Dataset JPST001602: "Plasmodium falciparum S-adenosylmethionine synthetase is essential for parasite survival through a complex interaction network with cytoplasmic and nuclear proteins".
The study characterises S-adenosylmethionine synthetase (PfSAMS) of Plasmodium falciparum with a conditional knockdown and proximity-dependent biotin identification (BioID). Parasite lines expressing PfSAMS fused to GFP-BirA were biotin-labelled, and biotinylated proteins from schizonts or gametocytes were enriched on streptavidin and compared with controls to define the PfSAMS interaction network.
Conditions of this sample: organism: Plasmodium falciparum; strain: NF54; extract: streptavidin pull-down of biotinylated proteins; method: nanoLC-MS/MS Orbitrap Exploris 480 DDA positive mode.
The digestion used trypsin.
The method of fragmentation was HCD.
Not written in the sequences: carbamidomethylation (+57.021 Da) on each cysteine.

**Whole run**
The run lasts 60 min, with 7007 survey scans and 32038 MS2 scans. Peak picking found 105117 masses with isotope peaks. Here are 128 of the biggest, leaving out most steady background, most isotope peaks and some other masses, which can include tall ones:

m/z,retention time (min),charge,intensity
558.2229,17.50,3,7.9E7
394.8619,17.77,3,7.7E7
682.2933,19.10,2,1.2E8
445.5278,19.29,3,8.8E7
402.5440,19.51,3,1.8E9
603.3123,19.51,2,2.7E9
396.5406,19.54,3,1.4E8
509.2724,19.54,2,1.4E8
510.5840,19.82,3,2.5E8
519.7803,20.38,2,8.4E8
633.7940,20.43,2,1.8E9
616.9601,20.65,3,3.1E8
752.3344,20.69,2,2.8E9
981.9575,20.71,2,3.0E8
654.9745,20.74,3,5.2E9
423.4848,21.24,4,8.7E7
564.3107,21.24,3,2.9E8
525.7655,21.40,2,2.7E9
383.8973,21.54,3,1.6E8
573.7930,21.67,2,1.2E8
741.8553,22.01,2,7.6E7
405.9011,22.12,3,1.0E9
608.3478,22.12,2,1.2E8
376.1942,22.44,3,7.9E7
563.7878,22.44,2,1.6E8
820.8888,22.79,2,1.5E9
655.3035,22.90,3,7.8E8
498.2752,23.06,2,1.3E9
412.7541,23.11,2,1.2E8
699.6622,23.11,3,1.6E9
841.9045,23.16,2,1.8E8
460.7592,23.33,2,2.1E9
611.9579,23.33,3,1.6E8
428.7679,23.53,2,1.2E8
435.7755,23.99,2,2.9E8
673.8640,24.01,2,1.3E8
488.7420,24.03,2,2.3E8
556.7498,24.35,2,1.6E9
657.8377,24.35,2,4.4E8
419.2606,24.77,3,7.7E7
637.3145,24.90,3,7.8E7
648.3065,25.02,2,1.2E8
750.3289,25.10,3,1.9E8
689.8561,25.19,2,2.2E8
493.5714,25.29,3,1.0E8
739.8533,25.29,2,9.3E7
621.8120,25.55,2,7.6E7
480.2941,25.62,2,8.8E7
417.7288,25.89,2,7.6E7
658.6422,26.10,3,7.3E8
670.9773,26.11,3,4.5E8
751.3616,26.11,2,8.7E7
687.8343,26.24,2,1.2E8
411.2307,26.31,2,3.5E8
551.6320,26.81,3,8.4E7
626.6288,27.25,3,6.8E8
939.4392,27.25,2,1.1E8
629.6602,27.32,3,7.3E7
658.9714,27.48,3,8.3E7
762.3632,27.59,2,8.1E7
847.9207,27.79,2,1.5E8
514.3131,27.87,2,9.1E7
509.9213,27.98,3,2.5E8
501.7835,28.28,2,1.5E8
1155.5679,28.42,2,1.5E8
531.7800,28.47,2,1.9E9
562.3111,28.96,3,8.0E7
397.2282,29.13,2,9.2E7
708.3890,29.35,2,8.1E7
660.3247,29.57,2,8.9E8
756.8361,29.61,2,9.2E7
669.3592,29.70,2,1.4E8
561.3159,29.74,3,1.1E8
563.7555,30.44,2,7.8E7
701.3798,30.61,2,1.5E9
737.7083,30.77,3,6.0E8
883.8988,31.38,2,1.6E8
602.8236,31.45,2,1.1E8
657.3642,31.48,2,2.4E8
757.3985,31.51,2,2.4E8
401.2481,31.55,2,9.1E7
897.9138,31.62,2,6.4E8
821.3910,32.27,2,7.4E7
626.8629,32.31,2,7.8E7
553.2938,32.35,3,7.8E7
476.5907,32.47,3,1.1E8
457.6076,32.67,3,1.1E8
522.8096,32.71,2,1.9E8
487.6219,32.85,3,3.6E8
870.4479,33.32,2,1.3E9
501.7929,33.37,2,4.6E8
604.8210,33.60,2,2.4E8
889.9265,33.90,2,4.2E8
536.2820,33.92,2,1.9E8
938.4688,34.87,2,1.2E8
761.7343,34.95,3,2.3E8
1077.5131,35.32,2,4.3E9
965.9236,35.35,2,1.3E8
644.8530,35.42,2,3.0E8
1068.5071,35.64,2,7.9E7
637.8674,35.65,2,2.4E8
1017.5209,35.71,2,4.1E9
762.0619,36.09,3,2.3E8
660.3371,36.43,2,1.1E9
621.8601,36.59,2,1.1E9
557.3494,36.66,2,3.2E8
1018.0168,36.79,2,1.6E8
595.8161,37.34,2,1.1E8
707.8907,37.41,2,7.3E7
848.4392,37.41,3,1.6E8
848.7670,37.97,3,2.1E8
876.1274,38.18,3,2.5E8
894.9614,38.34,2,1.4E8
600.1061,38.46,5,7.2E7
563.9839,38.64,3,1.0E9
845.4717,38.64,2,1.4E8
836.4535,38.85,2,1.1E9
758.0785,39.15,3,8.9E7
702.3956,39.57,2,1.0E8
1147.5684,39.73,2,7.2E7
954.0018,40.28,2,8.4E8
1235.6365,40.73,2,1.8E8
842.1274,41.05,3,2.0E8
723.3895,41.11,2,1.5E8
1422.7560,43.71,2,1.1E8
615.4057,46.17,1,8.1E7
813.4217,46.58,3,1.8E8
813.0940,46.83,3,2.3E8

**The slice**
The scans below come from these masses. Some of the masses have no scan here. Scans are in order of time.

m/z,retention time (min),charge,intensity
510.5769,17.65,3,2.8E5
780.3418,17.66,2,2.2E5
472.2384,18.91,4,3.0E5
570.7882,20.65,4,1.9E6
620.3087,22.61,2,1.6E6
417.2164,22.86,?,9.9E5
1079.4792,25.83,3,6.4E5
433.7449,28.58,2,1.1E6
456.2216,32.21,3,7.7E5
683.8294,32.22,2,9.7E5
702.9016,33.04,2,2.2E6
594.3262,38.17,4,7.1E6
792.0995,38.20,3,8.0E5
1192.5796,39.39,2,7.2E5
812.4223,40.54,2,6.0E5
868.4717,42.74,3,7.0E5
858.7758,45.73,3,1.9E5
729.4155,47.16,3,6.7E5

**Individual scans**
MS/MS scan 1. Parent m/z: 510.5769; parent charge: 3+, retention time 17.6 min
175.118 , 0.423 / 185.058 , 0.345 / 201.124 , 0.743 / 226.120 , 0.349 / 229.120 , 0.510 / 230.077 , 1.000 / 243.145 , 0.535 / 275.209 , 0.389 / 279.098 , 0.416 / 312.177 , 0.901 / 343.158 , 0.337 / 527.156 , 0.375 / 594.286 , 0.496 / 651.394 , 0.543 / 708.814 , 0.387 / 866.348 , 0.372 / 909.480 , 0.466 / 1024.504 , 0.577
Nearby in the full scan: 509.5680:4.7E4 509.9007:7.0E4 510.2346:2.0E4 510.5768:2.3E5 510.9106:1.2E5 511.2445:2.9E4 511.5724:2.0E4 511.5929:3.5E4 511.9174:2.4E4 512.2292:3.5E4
Rank 1: IDNYDEEYVNKK, probability 0.99
Fragment assignments: {"230.077": "internal DN", "201.124": "a2", "1024.504": "y8", "651.394": "y5", "243.145": "internal NK", "229.120": "b2", "594.286": "y9^2+", "909.480": "y7", "279.098": "internal YD", "275.209": "y2", "708.814": "y11^2+", "343.158": "b3"}

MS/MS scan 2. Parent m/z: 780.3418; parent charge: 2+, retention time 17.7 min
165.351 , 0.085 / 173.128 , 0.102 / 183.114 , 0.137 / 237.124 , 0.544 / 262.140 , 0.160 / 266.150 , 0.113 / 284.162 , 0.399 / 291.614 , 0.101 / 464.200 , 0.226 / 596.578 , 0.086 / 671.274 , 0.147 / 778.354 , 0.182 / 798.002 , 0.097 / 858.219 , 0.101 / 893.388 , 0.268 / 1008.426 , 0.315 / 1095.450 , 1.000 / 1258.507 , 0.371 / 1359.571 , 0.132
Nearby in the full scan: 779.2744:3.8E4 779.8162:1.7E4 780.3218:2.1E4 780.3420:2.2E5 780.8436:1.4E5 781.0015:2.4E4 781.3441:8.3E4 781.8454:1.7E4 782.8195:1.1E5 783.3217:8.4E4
Rank 1: LSTYSDDTNVSDDK, probability 0.99
Fragment assignments: {"1095.450": "y10", "284.162": "b3-H2O", "1258.507": "y11", "1008.426": "y9", "893.388": "y8", "464.200": "y4", "778.354": "y7", "262.140": "y2", "671.274": "y12-H2O^2+", "183.114": "b2-H2O", "1359.571": "y12", "173.128": "a2"}

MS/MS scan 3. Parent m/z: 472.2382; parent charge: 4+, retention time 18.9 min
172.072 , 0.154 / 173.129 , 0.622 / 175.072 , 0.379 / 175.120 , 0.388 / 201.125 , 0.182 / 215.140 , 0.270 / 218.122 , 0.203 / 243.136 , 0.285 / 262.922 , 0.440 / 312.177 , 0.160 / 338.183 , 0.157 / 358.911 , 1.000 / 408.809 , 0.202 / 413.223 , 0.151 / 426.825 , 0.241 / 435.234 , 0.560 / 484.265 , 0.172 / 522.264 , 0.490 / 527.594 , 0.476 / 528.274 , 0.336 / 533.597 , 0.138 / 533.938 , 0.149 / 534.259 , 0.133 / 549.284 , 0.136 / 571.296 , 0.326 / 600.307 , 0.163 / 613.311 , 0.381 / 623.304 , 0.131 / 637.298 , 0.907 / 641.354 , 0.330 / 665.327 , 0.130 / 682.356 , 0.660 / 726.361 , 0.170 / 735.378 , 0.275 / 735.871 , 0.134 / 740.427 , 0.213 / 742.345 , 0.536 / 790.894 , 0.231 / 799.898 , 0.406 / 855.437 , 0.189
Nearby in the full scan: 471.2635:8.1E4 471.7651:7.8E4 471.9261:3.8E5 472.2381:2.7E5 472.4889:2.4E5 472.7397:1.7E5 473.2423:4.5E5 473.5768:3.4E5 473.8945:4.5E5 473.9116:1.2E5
Rank 1: SSLEEDKNKIEEATHR, probability 0.99
Fragment assignments: {"742.345": "y6", "799.898": "y13^2+", "175.120": "y1", "613.311": "y5", "175.072": "b2", "571.296": "y14^3+", "735.378": "y12^2+", "790.894": "y13-H2O^2+", "855.437": "y7", "484.265": "y4", "726.361": "y12-H2O^2+", "600.307": "y15^3+", "312.177": "y2", "413.223": "y3", "533.597": "y13^3+", "549.284": "y9^2+"}

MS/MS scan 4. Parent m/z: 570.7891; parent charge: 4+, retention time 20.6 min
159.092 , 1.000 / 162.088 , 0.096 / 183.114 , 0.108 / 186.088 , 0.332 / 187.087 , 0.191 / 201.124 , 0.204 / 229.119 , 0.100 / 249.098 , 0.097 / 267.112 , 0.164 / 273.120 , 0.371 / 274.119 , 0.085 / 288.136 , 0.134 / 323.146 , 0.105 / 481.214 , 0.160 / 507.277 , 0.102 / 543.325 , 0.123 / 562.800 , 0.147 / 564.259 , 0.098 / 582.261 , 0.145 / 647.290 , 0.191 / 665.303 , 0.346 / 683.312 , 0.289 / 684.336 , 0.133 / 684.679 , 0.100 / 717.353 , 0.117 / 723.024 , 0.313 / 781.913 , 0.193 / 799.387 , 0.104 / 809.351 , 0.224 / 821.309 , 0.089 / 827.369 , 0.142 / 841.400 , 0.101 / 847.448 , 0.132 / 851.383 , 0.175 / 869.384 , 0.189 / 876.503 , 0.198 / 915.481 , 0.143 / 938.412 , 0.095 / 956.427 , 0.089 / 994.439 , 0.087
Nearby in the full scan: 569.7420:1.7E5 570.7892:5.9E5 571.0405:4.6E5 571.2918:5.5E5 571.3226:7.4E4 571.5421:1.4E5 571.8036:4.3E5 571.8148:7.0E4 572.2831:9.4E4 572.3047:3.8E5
Rank 1: unknown

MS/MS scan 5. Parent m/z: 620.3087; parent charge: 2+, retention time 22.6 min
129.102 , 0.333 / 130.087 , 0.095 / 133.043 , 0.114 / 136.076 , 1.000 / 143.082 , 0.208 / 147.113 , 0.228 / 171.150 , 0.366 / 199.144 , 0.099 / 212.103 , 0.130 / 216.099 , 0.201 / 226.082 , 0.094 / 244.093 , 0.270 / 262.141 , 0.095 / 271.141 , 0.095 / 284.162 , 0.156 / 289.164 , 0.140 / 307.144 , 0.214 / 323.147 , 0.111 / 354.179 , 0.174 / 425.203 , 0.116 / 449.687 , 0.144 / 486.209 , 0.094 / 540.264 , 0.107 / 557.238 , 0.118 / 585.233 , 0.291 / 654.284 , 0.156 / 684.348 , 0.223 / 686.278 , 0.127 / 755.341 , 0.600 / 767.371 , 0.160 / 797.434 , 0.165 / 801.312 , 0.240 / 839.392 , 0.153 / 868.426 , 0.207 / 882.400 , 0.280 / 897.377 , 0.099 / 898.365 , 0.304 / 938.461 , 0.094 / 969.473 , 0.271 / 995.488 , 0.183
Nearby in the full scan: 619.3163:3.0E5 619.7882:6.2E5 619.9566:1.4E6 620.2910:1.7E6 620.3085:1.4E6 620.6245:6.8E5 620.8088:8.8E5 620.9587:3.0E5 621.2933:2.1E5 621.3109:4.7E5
Rank 1: AAQTIGICYDK, probability 0.99
Fragment assignments: {"136.076": "imm Y", "755.341": "y6", "129.102": "y1-H2O", "585.233": "y4", "969.473": "y8", "147.113": "y1", "143.082": "b2", "868.426": "y7", "354.179": "b4-H2O", "425.203": "y3", "133.043": "imm C(cam)", "540.264": "y9-H2O^2+", "271.141": "b3", "130.087": "y1-NH3", "262.141": "y2"}

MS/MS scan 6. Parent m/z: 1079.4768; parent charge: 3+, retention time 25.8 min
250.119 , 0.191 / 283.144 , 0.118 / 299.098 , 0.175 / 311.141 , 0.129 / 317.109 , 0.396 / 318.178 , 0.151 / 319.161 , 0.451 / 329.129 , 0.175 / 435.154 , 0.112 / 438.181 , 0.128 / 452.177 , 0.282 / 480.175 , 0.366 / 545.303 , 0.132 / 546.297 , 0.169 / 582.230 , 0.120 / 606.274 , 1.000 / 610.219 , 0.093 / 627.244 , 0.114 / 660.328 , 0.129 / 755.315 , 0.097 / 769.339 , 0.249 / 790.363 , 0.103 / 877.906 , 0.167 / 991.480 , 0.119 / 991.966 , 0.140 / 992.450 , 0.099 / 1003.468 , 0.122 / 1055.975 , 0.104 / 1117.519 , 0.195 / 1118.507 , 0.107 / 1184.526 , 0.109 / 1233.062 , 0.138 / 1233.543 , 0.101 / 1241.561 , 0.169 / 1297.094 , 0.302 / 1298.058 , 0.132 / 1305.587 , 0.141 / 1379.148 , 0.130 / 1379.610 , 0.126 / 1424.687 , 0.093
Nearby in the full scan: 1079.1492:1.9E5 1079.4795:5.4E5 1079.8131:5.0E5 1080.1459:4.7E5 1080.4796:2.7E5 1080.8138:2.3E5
Rank 1: DSNYFQNEQENINESGHINNVEDNIN(+0.98)GK, probability 0.25 / DSNYFQNEQENINESGHINN(+0.98)VEDNINGK, probability 0.15 / DSNYFQNEQENINESGHINNVEDN(+0.98)INGK, probability 0.10
Too few site-determining ions to place the modification firmly.
Fragment assignments for the first candidate: {"319.161": "y3", "317.109": "b3", "480.175": "b4", "1297.094": "y23-NH3^2+", "452.177": "a4", "1117.519": "y10", "299.098": "b3-H2O", "546.297": "y5", "1241.561": "y22^2+", "877.906": "y16^2+", "1305.587": "y23^2+", "1233.062": "y22-NH3^2+", "1379.148": "y24^2+", "311.141": "internal YF", "1003.468": "y9", "991.480": "y18^2+", "283.144": "internal YF-CO", "627.244": "b5", "1184.526": "y21^2+", "1055.975": "y19^2+", "790.363": "y7", "755.315": "b6", "610.219": "b5-NH3", "1424.687": "y13"}

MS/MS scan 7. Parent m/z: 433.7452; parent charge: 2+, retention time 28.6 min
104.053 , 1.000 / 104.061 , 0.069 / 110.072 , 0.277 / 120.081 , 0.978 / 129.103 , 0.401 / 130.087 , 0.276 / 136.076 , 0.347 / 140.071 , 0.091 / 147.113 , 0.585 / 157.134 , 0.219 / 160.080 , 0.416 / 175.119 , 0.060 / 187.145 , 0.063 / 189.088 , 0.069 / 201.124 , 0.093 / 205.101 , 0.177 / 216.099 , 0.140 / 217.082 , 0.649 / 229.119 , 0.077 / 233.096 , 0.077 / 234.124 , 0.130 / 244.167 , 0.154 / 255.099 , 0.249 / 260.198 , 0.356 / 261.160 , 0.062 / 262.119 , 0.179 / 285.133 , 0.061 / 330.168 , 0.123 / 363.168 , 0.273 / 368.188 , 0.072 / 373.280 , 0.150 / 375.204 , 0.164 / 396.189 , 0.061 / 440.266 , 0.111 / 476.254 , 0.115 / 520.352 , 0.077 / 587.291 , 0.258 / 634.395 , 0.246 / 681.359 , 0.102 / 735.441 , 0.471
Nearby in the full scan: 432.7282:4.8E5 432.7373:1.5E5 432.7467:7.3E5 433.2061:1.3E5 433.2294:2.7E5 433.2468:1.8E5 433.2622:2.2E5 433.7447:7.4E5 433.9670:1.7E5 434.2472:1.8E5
Rank 1: MTNFILK, probability 0.99
Fragment assignments: {"104.053": "imm M", "120.081": "imm F", "147.113": "y1", "735.441": "y6", "129.103": "y1-H2O", "260.198": "y2", "130.087": "y1-NH3", "363.168": "internal TNF", "634.395": "y5", "262.119": "internal NF", "205.101": "a2", "375.204": "internal NFI", "373.280": "y3", "216.099": "internal TN", "234.124": "internal NF-CO", "476.254": "internal TNFI", "233.096": "b2", "520.352": "y4", "261.160": "internal FI"}

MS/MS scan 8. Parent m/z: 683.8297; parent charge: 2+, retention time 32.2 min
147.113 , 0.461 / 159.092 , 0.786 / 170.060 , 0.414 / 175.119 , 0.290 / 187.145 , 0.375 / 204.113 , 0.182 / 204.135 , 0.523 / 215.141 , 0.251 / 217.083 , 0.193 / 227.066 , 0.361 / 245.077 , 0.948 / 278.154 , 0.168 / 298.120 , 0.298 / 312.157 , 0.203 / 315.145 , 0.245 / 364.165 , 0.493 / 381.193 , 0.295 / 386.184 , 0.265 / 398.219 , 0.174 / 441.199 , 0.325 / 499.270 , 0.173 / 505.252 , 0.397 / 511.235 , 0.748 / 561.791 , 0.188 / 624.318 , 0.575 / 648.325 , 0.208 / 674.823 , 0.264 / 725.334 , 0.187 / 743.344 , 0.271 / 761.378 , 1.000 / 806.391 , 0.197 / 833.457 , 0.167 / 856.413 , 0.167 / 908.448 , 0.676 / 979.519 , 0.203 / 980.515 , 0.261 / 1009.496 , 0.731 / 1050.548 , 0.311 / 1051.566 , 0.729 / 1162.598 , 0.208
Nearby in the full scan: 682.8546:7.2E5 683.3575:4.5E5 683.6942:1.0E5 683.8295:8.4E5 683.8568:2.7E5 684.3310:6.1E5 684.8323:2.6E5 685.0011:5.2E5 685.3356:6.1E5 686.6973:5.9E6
Rank 1: EDITFHLFCGK, probability 0.99
Fragment assignments: {"761.378": "y6", "245.077": "b2", "511.235": "y4", "1009.496": "y8", "908.448": "y7", "624.318": "y5", "204.135": "y2", "364.165": "y3", "147.113": "y1", "505.252": "y8^2+", "187.145": "internal IT-CO", "227.066": "b2-H2O", "441.199": "b4-H2O", "381.193": "y6^2+", "743.344": "b6", "386.184": "internal TFH", "674.823": "parent-H2O^2+", "215.141": "internal IT", "217.083": "a2", "561.791": "y9^2+", "725.334": "b6-H2O", "398.219": "internal FHL", "499.270": "internal ITFH"}

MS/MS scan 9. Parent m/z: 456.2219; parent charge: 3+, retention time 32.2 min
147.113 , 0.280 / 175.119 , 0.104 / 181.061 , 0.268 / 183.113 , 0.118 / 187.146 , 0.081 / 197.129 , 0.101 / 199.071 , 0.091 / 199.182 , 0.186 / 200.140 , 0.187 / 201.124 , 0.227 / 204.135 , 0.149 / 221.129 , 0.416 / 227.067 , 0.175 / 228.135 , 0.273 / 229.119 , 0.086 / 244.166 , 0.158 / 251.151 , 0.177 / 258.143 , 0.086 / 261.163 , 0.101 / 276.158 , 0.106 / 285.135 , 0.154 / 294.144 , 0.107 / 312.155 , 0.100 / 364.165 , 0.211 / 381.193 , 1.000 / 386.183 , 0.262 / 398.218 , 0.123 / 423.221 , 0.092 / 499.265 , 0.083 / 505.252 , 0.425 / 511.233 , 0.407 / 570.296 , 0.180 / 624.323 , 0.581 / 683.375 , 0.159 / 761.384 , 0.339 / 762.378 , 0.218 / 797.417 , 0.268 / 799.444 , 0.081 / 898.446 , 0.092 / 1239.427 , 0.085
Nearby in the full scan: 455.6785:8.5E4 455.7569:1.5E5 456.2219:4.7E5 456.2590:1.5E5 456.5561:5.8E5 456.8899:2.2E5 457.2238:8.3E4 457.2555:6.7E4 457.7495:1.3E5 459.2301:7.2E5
Same neutral mass as scan 8, in a different charge state and at about the same time. The peaks in common include scan 8's y1, y2, y3, y4, y5, y6, y6^2+ and y8^2+.
Rank 1: EDITFHLFCGK, probability 0.99
Fragment assignments: {"381.193": "y6^2+", "624.323": "y5", "505.252": "y8^2+", "511.233": "y4", "761.384": "y6", "147.113": "y1", "386.183": "internal TFH", "201.124": "internal DI-CO", "364.165": "y3", "251.151": "internal HL", "227.067": "b2-H2O", "285.135": "internal FH", "204.135": "y2", "398.218": "internal FHL", "229.119": "internal DI", "499.265": "internal ITFH"}

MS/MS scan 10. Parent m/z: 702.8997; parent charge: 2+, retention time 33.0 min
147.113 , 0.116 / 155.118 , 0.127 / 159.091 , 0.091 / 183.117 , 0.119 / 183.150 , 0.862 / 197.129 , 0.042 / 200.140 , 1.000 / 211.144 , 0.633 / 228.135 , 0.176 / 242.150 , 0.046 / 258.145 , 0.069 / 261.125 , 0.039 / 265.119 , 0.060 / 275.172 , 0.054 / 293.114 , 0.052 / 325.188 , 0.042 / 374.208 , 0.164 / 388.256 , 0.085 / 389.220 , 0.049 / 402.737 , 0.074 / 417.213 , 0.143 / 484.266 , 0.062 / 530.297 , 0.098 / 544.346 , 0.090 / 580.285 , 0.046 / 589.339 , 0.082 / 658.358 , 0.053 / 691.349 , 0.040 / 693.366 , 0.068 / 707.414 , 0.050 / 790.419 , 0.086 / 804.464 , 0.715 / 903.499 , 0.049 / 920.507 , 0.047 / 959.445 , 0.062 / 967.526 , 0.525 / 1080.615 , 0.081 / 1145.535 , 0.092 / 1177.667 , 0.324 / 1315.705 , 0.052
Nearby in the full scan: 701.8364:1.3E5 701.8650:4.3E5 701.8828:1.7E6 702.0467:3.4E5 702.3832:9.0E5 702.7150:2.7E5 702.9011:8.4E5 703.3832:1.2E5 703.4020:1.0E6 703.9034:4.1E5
Rank 1: NIPIYPYGVIQK, probability 0.99
Fragment assignments: {"200.140": "a2", "183.150": "internal IP-CO", "804.464": "y7", "211.144": "internal IP", "967.526": "y8", "1177.667": "y10", "228.135": "b2", "374.208": "internal PIY", "417.213": "internal PYGV", "147.113": "y1", "530.297": "internal PYGVI", "544.346": "y5", "388.256": "y3", "589.339": "y10^2+", "1080.615": "y9", "402.737": "y7^2+", "258.145": "y2-NH3", "484.266": "y8^2+", "275.172": "y2", "658.358": "internal PYGVIQ", "707.414": "y6", "242.150": "internal IQ", "325.188": "b3", "691.349": "internal PIYPYG", "261.125": "internal YP"}

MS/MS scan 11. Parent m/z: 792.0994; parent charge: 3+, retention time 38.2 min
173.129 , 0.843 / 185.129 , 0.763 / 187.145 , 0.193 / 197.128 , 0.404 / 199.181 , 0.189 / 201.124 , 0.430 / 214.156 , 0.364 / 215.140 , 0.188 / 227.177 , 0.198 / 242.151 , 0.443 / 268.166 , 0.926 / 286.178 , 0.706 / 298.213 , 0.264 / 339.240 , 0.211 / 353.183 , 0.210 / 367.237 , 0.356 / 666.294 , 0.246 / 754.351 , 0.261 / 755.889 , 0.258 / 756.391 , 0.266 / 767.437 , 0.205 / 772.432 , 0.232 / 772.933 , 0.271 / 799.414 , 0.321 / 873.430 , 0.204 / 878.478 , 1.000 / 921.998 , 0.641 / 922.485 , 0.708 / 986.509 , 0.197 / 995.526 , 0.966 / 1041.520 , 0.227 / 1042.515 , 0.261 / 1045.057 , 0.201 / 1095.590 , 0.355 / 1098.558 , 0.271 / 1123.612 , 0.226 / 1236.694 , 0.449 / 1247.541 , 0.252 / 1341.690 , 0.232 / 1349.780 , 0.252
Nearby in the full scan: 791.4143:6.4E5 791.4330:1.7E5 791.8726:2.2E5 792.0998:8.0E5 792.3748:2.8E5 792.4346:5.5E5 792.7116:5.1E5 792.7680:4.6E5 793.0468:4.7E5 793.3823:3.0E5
Rank 1: AITVFSPDGHLLQVEHALEAVK, probability 0.90
Fragment assignments: {"878.478": "y16^2+", "995.526": "y18^2+", "268.166": "b3-H2O", "173.129": "internal TV-CO", "185.129": "b2", "286.178": "b3", "921.998": "y17^2+", "1236.694": "y11", "242.151": "internal LQ", "201.124": "internal TV", "197.128": "internal IT-H2O", "214.156": "internal LQ-CO", "367.237": "b4-H2O", "1095.590": "y20^2+", "772.933": "y14^2+ iso1", "1349.780": "y12", "772.432": "y14^2+", "1123.612": "y10", "767.437": "y7", "1045.057": "y19^2+", "227.177": "internal LL", "986.509": "y18-H2O^2+", "187.145": "internal IT-CO", "199.181": "internal LL-CO", "215.140": "internal IT"}

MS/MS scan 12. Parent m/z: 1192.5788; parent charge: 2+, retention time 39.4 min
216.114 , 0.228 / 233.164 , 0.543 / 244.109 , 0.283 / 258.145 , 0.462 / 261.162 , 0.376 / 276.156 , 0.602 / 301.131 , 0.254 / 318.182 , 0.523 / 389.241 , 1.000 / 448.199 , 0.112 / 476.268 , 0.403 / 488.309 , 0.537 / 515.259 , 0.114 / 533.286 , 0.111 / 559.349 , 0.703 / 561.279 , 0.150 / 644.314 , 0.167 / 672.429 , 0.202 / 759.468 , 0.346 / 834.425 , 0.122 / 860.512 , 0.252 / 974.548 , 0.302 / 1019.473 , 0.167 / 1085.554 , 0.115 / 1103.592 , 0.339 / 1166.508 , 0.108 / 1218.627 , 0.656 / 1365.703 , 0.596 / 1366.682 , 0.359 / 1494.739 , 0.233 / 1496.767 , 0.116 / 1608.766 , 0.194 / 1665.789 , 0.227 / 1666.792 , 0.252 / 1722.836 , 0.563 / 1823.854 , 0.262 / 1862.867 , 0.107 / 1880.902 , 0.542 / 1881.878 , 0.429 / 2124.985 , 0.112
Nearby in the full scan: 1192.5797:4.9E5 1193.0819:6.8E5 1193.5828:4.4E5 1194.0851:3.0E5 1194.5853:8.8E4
Rank 1: LFGWGTGGNEFDENTSLAVIEK, probability 0.99
Fragment assignments: {"389.241": "y3", "559.349": "y5", "1218.627": "y11", "276.156": "y2", "1365.703": "y12", "1722.836": "y16", "233.164": "a2", "1880.902": "y18", "488.309": "y4", "318.182": "b3", "258.145": "y2-H2O", "261.162": "b2", "759.468": "y7", "1103.592": "y10", "974.548": "y9", "244.109": "internal GW", "1823.854": "y17", "301.131": "internal GWG", "860.512": "y8", "1666.792": "y15 iso1", "1494.739": "y13", "216.114": "internal GW-CO", "1665.789": "y15", "672.429": "y6", "1608.766": "y14", "1019.473": "b10", "644.314": "b6-H2O", "561.279": "b5", "448.199": "internal FGWG", "533.286": "a5", "1166.508": "b11", "1862.867": "y18-H2O"}

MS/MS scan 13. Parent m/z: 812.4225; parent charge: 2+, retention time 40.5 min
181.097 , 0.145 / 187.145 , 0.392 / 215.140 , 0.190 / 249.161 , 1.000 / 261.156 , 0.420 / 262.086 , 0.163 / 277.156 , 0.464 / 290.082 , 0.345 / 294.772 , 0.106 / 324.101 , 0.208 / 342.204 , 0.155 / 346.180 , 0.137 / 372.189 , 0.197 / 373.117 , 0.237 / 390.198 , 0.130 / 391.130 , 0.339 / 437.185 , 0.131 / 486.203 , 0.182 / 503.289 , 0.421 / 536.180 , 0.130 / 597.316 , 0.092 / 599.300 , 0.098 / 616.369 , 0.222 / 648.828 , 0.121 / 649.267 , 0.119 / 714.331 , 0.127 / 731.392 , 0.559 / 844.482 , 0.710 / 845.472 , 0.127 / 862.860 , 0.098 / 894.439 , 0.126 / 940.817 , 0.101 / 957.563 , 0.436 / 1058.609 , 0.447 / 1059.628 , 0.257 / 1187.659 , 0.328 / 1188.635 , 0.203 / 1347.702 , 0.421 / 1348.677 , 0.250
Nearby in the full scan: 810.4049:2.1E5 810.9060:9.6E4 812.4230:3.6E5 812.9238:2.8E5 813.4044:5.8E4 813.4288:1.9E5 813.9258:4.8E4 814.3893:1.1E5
Rank 1: IYCETIIDILENK, probability 0.99
Fragment assignments: {"249.161": "a2", "844.482": "y7", "731.392": "y6", "277.156": "b2", "1058.609": "y9", "957.563": "y8", "503.289": "y4", "1347.702": "y11", "261.156": "y2", "187.145": "internal TI-CO", "290.082": "internal CE", "391.130": "internal CET", "1187.659": "y10", "373.117": "internal CET-H2O", "616.369": "y5", "324.101": "internal YC", "372.189": "y3-H2O", "215.140": "internal TI", "262.086": "internal CE-CO", "342.204": "internal IID", "437.185": "b3", "390.198": "y3", "649.267": "b5-H2O"}

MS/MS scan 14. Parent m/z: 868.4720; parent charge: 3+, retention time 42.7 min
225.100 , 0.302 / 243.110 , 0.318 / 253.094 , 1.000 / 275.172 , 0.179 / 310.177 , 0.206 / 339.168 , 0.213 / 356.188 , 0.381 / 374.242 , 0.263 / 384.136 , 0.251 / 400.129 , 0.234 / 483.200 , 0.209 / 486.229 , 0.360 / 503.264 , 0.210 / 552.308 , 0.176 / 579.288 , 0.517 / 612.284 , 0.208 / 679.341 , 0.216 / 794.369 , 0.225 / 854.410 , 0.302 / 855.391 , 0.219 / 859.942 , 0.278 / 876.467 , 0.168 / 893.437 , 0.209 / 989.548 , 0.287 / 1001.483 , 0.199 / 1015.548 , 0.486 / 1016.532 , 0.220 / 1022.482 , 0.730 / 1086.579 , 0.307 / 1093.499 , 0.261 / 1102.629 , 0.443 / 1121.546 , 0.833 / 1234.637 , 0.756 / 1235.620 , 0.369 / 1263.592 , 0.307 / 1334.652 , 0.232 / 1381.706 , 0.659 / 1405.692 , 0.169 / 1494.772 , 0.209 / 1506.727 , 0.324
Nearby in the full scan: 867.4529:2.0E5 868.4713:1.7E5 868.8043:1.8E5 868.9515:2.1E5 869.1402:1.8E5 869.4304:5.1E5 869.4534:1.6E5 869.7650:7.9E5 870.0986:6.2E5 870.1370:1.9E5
Rank 1: DVNHLPVTLLWTQAGDQLDIVQK, probability 0.90
Fragment assignments: {"579.288": "b5", "1015.548": "y9", "1102.629": "b10", "1086.579": "y10", "989.548": "b9", "374.242": "y3", "275.172": "y2", "876.467": "b8"}
Likely co-fragmented peptide: DHM(+15.99)VLLEFVTAAGITHGMDELYK, charge 3, m/z 869.43; its peaks: b2 253.094, y2 310.177, b3 400.129, y4 552.308, b5 612.284, b7 854.410, y7 855.391, b8 1001.483, y9 1093.499, y12 1334.652, y13 1405.692, y14 1506.727

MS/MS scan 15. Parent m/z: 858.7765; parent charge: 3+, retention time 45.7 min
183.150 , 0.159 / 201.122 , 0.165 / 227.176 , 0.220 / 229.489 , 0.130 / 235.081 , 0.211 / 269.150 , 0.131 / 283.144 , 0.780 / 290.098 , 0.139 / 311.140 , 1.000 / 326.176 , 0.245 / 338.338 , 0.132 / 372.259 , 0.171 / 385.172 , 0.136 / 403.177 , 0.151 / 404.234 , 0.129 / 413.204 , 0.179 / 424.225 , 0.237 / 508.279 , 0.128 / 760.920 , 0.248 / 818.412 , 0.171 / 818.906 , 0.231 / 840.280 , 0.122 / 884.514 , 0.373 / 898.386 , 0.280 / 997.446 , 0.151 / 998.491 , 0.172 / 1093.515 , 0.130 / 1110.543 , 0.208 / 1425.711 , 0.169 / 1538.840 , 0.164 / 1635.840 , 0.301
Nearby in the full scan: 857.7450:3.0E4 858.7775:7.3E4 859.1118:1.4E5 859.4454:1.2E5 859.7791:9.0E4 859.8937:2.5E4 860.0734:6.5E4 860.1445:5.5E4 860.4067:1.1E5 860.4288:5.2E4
Rank 1: YFILSDSLPLDSLLVEDTT(+79.97)PKK, probability 0.70 / YFILSDSLPLDSLLVEDT(+79.97)TPKK, probability 0.20
Too few site-determining ions to place the modification firmly.
Fragment assignments for the first candidate: {"311.140": "b2", "283.144": "a2", "1635.840": "y14", "898.386": "y7", "424.225": "b3", "818.906": "y14^2+ iso1", "227.176": "internal IL", "1110.543": "y9", "413.204": "internal DSLP", "818.412": "y14^2+", "372.259": "y3", "1425.711": "y12", "201.122": "internal LS", "997.446": "y8", "290.098": "internal SDS", "385.172": "y6^2+", "1093.515": "y9-NH3"}

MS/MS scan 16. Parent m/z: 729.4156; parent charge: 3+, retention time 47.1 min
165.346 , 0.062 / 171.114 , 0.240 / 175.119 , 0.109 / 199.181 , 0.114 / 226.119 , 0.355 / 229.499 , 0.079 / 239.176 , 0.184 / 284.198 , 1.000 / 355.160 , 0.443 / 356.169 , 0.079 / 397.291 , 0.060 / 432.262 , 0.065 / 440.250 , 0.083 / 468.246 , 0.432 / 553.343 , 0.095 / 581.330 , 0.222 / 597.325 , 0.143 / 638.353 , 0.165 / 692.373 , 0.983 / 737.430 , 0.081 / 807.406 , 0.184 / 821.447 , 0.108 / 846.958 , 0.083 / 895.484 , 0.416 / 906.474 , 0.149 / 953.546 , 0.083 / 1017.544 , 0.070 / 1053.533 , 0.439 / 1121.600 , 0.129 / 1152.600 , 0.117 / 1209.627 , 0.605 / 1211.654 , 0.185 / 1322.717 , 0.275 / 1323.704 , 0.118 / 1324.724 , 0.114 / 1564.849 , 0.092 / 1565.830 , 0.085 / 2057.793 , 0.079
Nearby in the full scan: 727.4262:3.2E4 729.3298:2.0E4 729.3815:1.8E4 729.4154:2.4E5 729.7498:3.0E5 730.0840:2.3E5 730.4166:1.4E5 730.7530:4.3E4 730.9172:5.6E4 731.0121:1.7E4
Rank 1: GLIIPQELLGVFVDPYKER, probability 0.99
Fragment assignments: {"284.198": "b3", "692.373": "y5", "1209.627": "y10", "355.160": "internal PQE", "1053.533": "y8", "468.246": "internal IPQE", "895.484": "y15^2+", "226.119": "internal PQ", "1322.717": "y11", "171.114": "b2", "581.330": "internal PQELL", "807.406": "y6", "638.353": "internal PQELLG", "906.474": "y7", "1152.600": "y9", "175.119": "y1", "1564.849": "y13", "846.958": "y14^2+", "432.262": "y3"}

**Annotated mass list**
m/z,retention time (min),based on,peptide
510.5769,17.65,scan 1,IDNYDEEYVNKK
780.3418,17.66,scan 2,LSTYSDDTNVSDDK
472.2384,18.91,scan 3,SSLEEDKNKIEEATHR
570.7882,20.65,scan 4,unassigned
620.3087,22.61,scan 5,AAQTIGICYDK
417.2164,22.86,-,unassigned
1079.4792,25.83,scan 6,DSNYFQNEQENINESGHINNVEDNIN(+0.98)GK (only a guess)
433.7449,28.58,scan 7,MTNFILK
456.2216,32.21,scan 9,EDITFHLFCGK
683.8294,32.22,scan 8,EDITFHLFCGK
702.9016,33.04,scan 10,NIPIYPYGVIQK
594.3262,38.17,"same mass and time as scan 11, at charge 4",AITVFSPDGHLLQVEHALEAVK
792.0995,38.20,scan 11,AITVFSPDGHLLQVEHALEAVK
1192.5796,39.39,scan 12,LFGWGTGGNEFDENTSLAVIEK
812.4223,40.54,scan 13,IYCETIIDILENK
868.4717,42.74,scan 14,DVNHLPVTLLWTQAGDQLDIVQK
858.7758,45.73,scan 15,YFILSDSLPLDSLLVEDTT(+79.97)PKK (site uncertain)
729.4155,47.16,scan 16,GLIIPQELLGVFVDPYKER